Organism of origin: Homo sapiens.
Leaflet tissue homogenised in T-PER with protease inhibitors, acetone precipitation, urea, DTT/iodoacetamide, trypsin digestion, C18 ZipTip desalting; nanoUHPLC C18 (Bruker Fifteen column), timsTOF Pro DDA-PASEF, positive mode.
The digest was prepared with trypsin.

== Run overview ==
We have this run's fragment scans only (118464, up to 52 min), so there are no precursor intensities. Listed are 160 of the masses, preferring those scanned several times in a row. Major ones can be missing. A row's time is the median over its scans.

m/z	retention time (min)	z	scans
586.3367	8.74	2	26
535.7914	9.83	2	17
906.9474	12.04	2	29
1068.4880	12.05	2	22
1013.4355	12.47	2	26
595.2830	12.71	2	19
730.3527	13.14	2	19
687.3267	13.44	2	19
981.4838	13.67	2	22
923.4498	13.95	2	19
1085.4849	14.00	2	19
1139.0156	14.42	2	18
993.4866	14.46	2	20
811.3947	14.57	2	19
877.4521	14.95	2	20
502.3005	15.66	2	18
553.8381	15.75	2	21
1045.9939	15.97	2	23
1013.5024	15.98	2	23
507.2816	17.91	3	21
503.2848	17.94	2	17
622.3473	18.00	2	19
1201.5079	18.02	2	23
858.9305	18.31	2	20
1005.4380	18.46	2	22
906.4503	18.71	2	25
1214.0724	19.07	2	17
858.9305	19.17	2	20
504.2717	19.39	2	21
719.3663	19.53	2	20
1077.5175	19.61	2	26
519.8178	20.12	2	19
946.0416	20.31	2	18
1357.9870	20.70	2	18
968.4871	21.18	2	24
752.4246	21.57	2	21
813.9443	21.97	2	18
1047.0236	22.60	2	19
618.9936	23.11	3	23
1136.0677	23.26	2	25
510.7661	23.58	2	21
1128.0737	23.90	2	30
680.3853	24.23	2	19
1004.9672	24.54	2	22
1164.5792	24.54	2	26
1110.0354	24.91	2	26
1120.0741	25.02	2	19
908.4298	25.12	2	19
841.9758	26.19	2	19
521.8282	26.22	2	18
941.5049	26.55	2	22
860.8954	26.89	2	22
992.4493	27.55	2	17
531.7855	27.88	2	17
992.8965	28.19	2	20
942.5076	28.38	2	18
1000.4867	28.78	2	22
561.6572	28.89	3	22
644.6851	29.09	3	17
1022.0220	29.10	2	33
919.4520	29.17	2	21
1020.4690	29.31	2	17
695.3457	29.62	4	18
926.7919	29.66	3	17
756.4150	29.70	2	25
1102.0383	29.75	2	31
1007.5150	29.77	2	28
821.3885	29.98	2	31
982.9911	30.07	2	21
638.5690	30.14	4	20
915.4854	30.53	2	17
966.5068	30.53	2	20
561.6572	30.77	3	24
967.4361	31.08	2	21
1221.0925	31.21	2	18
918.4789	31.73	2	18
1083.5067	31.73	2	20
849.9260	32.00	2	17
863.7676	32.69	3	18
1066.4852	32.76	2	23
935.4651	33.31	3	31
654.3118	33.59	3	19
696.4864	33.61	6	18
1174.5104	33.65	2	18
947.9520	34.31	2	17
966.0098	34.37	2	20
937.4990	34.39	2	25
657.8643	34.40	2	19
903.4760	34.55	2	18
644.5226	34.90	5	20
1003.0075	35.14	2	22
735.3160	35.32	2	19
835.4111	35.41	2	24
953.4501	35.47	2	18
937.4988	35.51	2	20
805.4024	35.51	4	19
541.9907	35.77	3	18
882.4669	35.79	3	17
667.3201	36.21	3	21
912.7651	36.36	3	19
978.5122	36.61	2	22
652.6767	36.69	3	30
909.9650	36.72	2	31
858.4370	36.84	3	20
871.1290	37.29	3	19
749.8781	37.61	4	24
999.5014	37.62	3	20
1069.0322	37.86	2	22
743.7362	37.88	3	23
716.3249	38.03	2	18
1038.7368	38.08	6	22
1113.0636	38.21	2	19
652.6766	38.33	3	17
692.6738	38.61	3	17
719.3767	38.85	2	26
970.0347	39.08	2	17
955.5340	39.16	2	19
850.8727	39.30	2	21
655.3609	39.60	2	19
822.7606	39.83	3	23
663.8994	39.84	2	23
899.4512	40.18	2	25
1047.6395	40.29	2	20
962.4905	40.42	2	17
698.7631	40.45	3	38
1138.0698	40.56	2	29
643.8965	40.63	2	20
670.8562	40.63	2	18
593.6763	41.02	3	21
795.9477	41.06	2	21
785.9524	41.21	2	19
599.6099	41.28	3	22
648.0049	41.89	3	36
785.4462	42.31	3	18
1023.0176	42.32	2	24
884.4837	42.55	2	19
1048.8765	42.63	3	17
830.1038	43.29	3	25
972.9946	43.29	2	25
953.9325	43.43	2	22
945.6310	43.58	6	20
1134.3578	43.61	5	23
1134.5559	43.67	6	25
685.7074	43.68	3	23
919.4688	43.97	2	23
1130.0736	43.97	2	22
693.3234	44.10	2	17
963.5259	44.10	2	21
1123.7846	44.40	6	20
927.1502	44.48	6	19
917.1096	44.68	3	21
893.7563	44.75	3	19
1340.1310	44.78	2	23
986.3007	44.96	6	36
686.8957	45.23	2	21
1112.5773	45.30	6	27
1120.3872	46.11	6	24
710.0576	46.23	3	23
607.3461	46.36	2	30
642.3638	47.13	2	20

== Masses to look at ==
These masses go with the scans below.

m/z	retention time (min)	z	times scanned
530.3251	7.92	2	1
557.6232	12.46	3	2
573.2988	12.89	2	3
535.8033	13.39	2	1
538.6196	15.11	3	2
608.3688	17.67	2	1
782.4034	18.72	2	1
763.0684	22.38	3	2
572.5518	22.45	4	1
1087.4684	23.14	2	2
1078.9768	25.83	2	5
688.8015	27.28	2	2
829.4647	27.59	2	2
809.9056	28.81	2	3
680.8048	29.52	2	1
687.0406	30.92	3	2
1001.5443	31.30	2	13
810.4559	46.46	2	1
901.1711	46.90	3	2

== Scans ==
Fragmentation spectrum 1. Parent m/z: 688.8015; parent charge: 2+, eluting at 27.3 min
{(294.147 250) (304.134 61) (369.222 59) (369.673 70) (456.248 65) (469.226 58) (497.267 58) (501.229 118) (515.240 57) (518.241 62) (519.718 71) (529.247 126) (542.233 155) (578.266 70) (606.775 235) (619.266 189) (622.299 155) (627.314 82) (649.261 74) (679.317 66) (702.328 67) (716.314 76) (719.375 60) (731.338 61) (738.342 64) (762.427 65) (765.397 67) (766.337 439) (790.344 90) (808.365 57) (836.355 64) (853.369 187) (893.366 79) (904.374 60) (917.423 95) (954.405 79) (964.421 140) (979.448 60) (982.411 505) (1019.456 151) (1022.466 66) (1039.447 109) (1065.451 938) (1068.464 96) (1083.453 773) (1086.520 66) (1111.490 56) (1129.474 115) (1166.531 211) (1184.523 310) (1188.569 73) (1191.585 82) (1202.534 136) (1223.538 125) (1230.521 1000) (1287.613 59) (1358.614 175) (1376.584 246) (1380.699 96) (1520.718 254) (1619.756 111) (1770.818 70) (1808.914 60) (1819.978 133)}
Top candidate: M(ox)REWFSETFQ - tentative; alternatively MREW(ox)FSETFQ - tentative
The peaks do not settle the modification site.
Fragment assignments for the first candidate: 294.15 y2, 619.27 b4, 766.34 b5, 853.37 b6, 982.41 b7, 1083.45 b8, 542.23 b8++, 1230.52 b9, 606.78 y9-NH3++, 1019.46 b8-CH4SO, 1065.45 b8-H2O, 1166.53 b9-CH4SO, 738.34 a5, 1202.53 a9

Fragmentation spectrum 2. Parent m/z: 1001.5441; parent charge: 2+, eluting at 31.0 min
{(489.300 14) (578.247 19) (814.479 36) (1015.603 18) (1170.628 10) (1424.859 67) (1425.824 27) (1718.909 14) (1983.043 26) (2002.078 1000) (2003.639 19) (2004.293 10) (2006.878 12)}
Top candidate: LFDSDPITVTVPVEVSRK - tentative
Fragment assignments: 814.48 y7, 1424.86 y13, 578.25 b5, 2002.08 prec

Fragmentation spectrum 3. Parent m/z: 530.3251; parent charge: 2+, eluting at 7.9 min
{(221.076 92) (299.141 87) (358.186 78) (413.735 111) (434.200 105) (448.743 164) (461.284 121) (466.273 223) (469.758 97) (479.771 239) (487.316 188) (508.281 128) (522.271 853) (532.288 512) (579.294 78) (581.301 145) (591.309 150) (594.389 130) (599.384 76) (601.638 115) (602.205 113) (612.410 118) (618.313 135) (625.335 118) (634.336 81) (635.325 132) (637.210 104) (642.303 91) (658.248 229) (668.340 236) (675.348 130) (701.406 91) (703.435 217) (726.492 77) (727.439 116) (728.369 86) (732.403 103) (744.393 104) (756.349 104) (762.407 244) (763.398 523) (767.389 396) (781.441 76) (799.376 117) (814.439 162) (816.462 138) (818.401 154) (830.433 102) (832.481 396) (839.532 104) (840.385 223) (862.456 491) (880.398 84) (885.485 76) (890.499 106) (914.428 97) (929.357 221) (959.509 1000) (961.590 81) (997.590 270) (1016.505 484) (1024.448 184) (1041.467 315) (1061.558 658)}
Top candidate: unassigned

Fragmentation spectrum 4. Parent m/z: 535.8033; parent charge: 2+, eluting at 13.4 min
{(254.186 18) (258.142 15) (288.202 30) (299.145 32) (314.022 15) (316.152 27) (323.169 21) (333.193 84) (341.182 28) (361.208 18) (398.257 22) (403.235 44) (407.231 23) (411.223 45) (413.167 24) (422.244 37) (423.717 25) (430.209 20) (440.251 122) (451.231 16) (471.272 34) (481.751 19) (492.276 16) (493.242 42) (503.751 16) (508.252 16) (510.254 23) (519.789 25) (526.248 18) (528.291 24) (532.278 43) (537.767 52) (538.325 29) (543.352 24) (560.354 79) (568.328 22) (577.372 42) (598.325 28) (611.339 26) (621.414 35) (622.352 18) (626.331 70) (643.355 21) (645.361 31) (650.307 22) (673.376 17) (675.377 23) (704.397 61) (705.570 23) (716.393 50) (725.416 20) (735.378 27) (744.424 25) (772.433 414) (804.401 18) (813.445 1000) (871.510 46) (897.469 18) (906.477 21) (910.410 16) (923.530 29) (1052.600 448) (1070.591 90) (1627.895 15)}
Top candidate: QAVPDKVWK - firm
Fragment assignments: 333.19 y2, 560.35 y4, 675.38 y5, 772.43 y6, 871.51 y7, 493.24 b5-H2O, 906.48 b8-H2O, 1070.59 prec

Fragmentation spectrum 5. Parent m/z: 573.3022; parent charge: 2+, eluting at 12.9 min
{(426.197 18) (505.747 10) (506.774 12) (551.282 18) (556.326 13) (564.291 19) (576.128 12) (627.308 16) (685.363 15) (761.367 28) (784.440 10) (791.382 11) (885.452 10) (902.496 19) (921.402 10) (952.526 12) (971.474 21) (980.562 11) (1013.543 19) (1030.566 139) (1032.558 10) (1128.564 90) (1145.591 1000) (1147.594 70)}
Top candidate: DQTVEELRR - good
Fragment assignments: 902.50 y7, 1030.57 y8, 971.47 b8, 556.33 y4-NH3, 685.36 y5-NH3, 784.44 y6-NH3, 1013.54 y8-NH3, 506.77 y8-H2O++, 426.20 b4-H2O, 564.29 prec-H2O++, 1145.59 prec

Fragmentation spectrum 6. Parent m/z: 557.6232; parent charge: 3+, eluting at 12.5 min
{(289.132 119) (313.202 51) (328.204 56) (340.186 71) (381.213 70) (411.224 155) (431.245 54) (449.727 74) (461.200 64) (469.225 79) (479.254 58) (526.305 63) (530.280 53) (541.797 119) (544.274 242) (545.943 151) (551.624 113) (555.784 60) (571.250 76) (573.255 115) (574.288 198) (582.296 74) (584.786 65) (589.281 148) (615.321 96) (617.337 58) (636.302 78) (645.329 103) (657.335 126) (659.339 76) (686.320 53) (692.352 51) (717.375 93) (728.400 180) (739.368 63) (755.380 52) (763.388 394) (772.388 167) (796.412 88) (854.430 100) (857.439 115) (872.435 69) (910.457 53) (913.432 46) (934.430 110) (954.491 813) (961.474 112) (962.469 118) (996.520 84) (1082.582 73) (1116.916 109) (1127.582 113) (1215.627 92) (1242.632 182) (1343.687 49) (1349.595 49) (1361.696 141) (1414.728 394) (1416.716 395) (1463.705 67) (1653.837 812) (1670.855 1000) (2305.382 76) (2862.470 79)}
Top candidate: KQTAC(cam)KPEIAYAYK - firm
Fragment assignments: 381.21 y3, 544.27 y4, 615.32 y5, 728.40 y6, 857.44 y7, 954.49 y8, 1082.58 y9, 541.80 y9++, 1242.63 y10, 657.34 y11++, 1414.73 y12, 589.28 b5, 717.38 b6, 1127.58 b10, 1361.70 b12, 796.41 b7-H2O, 555.78 b10-NH3++, 1343.69 b12-H2O, 551.62 prec-H2O+++, 1670.86 prec, 340.19 PEI internal, 411.22 PEIA internal, 574.29 PEIAY internal, 645.33 PEIAYA internal

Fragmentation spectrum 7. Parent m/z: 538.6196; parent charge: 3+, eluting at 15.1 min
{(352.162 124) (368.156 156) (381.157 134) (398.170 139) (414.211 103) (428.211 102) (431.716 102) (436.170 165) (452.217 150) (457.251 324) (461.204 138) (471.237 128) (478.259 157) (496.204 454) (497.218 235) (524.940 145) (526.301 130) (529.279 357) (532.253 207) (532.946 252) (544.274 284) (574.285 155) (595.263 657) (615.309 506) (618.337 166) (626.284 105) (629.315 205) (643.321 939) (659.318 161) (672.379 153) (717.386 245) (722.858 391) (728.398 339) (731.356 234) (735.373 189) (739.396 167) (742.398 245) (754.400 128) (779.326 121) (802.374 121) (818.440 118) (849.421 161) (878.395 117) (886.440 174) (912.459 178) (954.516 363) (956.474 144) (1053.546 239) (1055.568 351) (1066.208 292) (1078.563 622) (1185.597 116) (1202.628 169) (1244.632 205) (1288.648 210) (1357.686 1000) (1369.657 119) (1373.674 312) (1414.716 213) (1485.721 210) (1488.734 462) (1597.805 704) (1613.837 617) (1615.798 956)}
Compared with scan 6, this peptide measures about 57.01 Da lighter. The peaks in common include that scan's y4, y5 and y6. Moved by the same mass: scan 6's y10 to 1185.60.
Top candidate: KQTACKPEIAYAYK - firm
Fragment assignments: 544.27 y4, 615.31 y5, 728.40 y6, 1185.60 y10, 1357.69 y12, 1485.72 y13, 532.25 b5, 886.44 b8, 643.32 b6-NH3, 739.40 b7-H2O, 1053.55 b10-NH3, 532.95 prec-NH3+++, 1613.84 prec, 398.17 YAY internal, 574.29 PEIAY internal

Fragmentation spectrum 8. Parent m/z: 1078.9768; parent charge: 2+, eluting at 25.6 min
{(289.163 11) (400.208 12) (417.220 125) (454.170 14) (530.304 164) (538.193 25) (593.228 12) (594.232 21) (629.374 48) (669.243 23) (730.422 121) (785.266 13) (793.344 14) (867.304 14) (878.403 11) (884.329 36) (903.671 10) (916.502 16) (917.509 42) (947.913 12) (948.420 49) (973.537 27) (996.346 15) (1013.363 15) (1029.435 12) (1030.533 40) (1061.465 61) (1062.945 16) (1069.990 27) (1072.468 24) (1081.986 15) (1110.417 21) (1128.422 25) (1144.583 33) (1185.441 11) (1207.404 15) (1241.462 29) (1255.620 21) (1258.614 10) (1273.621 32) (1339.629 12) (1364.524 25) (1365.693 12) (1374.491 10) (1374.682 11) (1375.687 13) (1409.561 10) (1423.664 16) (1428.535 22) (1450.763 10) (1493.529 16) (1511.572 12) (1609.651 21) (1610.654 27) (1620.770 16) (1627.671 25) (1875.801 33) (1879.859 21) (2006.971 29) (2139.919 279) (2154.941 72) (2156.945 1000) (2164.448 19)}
Top candidate: VYC(cam)DMNTENGGWTVIQNR - firm
Fragment assignments: 289.16 y2, 417.22 y3, 530.30 y4, 629.37 y5, 730.42 y6, 916.50 y7, 973.54 y8, 1030.53 y9, 1144.58 y10, 1273.62 y11, 1374.68 y12, 947.91 y16++, 1029.44 y17++, 538.19 b4, 669.24 b5, 884.33 b7, 1013.36 b8, 1241.46 b11, 1627.67 b14, 1255.62 y11-H2O, 867.30 b7-NH3, 996.35 b8-NH3, 1511.57 b13-NH3, 1609.65 b14-H2O, 1610.65 b14-NH3, 1069.99 prec-H2O++, 2156.95 prec, 1375.69 y12 iso1

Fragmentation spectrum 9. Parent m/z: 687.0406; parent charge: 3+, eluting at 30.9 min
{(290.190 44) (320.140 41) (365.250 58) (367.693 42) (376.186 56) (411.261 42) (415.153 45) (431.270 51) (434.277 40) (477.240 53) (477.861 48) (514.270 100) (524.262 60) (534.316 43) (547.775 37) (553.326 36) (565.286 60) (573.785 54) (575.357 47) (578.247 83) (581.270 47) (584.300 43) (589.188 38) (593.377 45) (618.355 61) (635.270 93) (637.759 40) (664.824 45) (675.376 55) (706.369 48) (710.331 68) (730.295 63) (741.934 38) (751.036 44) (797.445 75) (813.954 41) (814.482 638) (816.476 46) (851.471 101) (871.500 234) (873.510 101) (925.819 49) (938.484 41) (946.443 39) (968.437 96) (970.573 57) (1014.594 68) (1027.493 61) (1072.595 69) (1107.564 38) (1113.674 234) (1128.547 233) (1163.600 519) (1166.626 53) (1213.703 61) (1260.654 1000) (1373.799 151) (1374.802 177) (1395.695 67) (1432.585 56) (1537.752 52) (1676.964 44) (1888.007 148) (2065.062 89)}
Top candidate: (cam)-LFDSDPITVTVPVEVSRK - speculative
Fragment assignments: 618.36 y5, 814.48 y7, 1014.59 y9, 1113.67 y10, 813.95 y15++, 635.27 b5, 946.44 b8, 797.45 y7-NH3, 1027.49 b9-H2O, 1128.55 b10-H2O, 290.19 a2, 411.26 PITV internal

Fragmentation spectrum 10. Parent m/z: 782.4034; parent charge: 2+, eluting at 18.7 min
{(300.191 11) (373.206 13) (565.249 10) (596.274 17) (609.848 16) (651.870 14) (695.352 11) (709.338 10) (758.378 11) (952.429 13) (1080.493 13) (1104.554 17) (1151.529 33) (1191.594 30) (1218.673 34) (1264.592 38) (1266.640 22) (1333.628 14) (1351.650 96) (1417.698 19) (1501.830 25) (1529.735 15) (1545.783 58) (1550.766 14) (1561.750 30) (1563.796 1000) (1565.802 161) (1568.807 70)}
Top candidate: unidentified

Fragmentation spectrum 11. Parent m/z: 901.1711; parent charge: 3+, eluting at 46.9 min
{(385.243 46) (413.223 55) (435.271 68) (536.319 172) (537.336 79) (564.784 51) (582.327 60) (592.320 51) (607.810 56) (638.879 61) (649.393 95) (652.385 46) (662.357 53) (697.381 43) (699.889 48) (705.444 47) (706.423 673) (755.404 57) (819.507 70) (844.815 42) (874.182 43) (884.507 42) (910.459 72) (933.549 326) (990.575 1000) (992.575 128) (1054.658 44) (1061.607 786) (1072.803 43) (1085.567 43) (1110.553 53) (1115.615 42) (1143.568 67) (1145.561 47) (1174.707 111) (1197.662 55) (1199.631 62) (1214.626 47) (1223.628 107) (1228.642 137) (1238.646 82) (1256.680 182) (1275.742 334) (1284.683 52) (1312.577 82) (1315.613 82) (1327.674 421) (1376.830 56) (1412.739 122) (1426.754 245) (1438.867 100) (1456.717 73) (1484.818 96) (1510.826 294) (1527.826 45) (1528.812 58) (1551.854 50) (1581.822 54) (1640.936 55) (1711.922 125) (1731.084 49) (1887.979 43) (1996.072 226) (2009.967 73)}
Top candidate: AKSPPTM(ox)VDSLLAVTLAGNLGLTFLR - firm
Fragment assignments: 435.27 y3, 536.32 y4, 649.39 y5, 706.42 y6, 819.51 y7, 933.55 y8, 990.58 y9, 1061.61 y10, 1174.71 y11, 1275.74 y12, 582.33 b6, 1143.57 b11, 1327.67 b13, 1426.75 b14, 1527.83 b15, 1711.92 b17, 1996.07 b20, 1238.65 b12-H2O, 755.40 b15-H2O++, 385.24 SLLA internal

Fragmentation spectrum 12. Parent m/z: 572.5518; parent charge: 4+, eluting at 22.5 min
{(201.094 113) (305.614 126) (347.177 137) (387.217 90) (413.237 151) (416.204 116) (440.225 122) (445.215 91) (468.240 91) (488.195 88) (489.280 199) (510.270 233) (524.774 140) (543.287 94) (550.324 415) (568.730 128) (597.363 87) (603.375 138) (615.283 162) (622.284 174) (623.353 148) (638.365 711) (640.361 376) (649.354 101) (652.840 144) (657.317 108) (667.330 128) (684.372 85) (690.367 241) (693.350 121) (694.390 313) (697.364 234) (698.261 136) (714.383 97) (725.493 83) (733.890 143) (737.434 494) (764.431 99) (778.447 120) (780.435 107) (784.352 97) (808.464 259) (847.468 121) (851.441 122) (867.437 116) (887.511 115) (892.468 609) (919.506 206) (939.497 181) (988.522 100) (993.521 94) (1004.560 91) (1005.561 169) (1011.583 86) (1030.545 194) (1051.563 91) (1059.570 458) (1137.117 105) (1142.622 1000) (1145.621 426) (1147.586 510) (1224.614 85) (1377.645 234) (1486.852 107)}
Top candidate: AEATTLHVAPQGTAMAVSTFRK - tentative
Fragment assignments: 638.37 y5, 737.43 y6, 808.46 y7, 939.50 y8, 697.36 y13++, 993.52 y9-NH3

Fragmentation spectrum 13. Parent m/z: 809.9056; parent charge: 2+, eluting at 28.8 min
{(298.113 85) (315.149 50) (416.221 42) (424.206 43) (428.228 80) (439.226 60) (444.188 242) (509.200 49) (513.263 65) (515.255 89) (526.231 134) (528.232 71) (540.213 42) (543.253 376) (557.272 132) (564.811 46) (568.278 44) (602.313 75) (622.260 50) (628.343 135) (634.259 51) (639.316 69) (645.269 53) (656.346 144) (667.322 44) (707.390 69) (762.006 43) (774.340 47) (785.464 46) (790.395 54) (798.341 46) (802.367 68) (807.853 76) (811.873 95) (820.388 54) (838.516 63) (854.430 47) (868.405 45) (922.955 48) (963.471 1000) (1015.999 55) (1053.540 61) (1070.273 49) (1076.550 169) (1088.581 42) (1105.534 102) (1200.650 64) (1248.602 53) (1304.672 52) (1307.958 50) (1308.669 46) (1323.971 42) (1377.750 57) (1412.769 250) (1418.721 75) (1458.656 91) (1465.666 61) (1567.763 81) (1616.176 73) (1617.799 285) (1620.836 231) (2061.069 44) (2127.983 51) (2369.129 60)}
Top candidate: WQEVIPYTPAMQR - good
Fragment assignments: 602.31 y5, 963.47 y8, 1076.55 y9, 1304.67 y11, 315.15 b2, 444.19 b3, 543.25 b4, 656.35 b5, 298.11 b2-NH3, 526.23 b4-NH3, 639.32 b5-NH3, 628.34 a5

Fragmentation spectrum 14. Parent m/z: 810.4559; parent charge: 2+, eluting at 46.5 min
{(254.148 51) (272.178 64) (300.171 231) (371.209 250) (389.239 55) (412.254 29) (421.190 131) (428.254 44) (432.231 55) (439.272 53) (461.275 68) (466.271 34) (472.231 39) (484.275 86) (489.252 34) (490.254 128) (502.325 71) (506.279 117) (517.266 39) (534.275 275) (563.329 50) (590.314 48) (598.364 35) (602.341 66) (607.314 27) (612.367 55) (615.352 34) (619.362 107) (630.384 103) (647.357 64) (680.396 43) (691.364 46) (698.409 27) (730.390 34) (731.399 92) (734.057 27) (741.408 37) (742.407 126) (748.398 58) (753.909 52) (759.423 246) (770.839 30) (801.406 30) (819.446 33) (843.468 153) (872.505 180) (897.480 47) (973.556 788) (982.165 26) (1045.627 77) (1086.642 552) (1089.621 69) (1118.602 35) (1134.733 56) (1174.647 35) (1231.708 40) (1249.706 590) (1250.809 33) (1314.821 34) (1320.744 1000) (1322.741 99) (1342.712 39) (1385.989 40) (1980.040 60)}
Top candidate: LWAYLTIEQLLEK - firm
Fragment assignments: 389.24 y3, 502.33 y4, 630.38 y5, 759.42 y6, 872.51 y7, 973.56 y8, 1086.64 y9, 1249.71 y10, 1320.74 y11, 753.91 y12++, 300.17 b2, 371.21 b3, 534.28 b4, 647.36 b5, 748.40 b6, 1118.60 b9, 612.37 y5-H2O, 741.41 y6-H2O, 742.41 y6-NH3, 1231.71 y10-H2O, 730.39 b6-H2O, 843.47 b7-H2O, 272.18 a2, 506.28 a4, 619.36 a5, 421.19 WAY internal, 484.28 IEQL internal

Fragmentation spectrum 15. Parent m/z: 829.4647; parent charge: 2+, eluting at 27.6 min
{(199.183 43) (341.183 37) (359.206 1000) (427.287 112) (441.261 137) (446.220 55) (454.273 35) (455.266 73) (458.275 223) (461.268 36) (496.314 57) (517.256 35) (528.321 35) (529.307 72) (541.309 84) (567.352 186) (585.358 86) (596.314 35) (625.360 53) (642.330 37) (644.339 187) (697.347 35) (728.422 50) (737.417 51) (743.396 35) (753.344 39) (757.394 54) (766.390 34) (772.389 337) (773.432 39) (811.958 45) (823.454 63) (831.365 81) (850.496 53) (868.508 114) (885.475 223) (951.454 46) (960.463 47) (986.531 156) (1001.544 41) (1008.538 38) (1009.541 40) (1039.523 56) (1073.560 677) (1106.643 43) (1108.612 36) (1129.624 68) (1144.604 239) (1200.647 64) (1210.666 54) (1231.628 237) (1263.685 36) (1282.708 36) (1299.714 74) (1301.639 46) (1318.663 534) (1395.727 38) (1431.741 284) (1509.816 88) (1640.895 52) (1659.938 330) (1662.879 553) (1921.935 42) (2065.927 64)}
Top candidate: none found

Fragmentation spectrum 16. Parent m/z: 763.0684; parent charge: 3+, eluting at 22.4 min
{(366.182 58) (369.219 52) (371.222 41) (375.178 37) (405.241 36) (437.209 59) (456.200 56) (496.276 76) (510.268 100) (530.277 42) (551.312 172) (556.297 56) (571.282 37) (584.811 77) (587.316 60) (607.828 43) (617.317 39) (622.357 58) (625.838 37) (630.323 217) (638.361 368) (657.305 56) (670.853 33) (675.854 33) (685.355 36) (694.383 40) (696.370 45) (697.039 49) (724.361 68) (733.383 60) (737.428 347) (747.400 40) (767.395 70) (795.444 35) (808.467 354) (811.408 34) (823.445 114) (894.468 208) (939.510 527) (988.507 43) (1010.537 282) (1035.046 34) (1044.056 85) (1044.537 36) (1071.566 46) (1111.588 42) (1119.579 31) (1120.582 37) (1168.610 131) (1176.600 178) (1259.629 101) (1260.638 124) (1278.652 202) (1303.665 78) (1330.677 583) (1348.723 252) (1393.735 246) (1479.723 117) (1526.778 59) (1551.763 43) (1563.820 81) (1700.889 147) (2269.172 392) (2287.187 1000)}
Top candidate: AEATTLHVAPQGTAMAVSTFRK - firm
Fragment assignments: 638.36 y5, 737.43 y6, 369.22 y6++, 808.47 y7, 939.51 y8, 1010.54 y9, 1111.59 y10, 556.30 y10++, 1168.61 y11, 584.81 y11++, 1393.74 y13, 1563.82 y15, 1700.89 y16, 1044.06 y20++, 724.36 b7, 894.47 b9, 1119.58 b11, 1176.60 b12, 1479.72 b15, 1278.65 y12-H2O, 1035.05 y20-H2O++, 1259.63 b13-H2O, 630.32 b13-H2O++, 1330.68 b14-H2O, 696.37 a7, 2287.19 prec, 1120.58 b11 iso1, 1260.64 b13-H2O iso1

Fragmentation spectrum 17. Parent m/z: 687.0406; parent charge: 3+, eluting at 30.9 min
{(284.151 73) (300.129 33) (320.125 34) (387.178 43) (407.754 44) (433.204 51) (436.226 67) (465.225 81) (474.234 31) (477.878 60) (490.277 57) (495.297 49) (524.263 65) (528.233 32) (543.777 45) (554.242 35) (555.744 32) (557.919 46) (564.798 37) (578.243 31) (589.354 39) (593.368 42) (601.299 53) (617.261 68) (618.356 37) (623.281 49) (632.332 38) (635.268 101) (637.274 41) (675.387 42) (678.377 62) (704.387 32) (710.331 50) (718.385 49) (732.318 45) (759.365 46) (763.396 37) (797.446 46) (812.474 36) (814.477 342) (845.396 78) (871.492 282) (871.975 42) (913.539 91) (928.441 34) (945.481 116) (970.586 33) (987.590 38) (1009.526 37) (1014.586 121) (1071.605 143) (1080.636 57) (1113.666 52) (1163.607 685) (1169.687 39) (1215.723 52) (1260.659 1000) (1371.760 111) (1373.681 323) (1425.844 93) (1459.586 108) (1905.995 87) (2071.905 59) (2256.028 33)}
Top candidate: (cam)-LFDSDPITVTVPVEVSRK - fair
Fragment assignments: 618.36 y5, 814.48 y7, 913.54 y8, 1014.59 y9, 1113.67 y10, 433.20 b3, 635.27 b5, 732.32 b6, 845.40 b7, 797.45 y7-NH3, 617.26 b5-H2O, 928.44 b8-H2O

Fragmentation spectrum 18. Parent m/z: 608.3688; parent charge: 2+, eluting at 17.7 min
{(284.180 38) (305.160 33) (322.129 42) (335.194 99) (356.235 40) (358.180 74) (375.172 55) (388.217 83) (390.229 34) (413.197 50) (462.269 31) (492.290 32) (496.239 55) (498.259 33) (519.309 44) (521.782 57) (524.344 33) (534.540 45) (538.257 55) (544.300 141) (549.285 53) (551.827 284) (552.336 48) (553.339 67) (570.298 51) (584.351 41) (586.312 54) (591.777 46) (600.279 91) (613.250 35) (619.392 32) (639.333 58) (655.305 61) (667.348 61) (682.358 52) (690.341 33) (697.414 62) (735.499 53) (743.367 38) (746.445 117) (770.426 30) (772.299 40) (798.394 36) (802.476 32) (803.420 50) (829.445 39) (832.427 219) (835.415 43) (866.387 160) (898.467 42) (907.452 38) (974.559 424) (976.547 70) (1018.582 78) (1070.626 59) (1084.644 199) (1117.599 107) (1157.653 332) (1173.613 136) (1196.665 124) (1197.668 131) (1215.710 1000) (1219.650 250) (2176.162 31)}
Top candidate: IKN(deam)LQVALTSK - good; alternatively IKNLQ(deam)VALTSK - speculative
The peaks do not settle the modification site.
Fragment assignments for the first candidate: 335.19 y3, 519.31 y5, 746.45 y7, 974.56 y9, 551.83 y10++, 697.41 b6, 1084.64 y10-H2O

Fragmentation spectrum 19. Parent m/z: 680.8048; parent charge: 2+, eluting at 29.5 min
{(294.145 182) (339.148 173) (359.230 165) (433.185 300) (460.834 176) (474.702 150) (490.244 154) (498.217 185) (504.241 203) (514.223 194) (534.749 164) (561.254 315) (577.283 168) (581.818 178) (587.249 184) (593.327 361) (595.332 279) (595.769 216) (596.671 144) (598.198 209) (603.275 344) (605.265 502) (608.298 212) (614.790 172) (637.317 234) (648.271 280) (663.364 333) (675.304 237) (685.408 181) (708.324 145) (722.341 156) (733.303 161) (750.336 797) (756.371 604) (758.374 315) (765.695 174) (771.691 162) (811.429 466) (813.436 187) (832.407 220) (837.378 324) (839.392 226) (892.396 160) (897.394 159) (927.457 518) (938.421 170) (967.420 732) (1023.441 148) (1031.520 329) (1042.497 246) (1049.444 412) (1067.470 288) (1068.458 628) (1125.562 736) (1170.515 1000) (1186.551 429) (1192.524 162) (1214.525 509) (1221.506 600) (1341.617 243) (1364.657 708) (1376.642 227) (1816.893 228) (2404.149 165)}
Top candidate: MREWFSETFQ - firm
Fragment assignments: 294.15 y2, 603.28 b4, 750.34 b5, 837.38 b6, 1067.47 b8, 1214.53 b9, 733.30 b5-NH3, 474.70 b7-H2O++, 1049.44 b8-H2O

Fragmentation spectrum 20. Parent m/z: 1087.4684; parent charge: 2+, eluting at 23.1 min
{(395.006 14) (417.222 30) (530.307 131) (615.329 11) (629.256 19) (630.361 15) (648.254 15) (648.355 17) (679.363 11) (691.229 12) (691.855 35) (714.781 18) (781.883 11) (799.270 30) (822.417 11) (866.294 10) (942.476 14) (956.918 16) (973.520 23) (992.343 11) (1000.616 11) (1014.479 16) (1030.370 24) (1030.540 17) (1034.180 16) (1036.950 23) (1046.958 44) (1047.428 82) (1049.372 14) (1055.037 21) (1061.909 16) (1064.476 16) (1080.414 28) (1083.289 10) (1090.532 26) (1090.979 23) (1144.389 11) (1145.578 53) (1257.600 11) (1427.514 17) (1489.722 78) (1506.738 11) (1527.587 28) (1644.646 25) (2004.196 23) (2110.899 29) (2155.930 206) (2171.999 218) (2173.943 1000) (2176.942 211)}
Relative to scan 8, this peptide measures about 16.98 Da heavier. Recurring here: scan 8's y3, y4, y8 and y9. Moved by the same mass: that scan's b14 to 1644.65.
Top candidate: VYC(cam)DM(ox)NTEN(deam)GGWTVIQNR - good
Fragment assignments: 417.22 y3, 530.31 y4, 973.52 y8, 1030.54 y9, 1145.58 y10, 1489.72 y13, 799.27 b6, 1144.39 b9, 1644.65 b14, 1257.60 y11-NH3, 1427.51 b12-NH3, 2173.94 prec

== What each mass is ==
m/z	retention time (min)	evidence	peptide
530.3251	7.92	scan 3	unknown
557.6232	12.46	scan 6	KQTAC(cam)KPEIAYAYK
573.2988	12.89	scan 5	DQTVEELRR
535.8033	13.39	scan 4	QAVPDKVWK
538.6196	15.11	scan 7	KQTACKPEIAYAYK
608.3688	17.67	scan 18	IKN(deam)LQVALTSK (site uncertain)
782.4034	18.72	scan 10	unknown
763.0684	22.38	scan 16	AEATTLHVAPQGTAMAVSTFRK
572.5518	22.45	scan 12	AEATTLHVAPQGTAMAVSTFRK (uncertain)
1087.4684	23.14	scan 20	VYC(cam)DM(ox)NTEN(deam)GGWTVIQNR
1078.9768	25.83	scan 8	VYC(cam)DMNTENGGWTVIQNR
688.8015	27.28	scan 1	M(ox)REWFSETFQ (site uncertain)
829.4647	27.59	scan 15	unknown
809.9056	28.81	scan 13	WQEVIPYTPAMQR
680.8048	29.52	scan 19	MREWFSETFQ
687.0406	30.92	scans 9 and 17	(cam)-LFDSDPITVTVPVEVSRK (uncertain)
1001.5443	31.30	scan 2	LFDSDPITVTVPVEVSRK (uncertain)
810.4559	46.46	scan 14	LWAYLTIEQLLEK
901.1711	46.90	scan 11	AKSPPTM(ox)VDSLLAVTLAGNLGLTFLR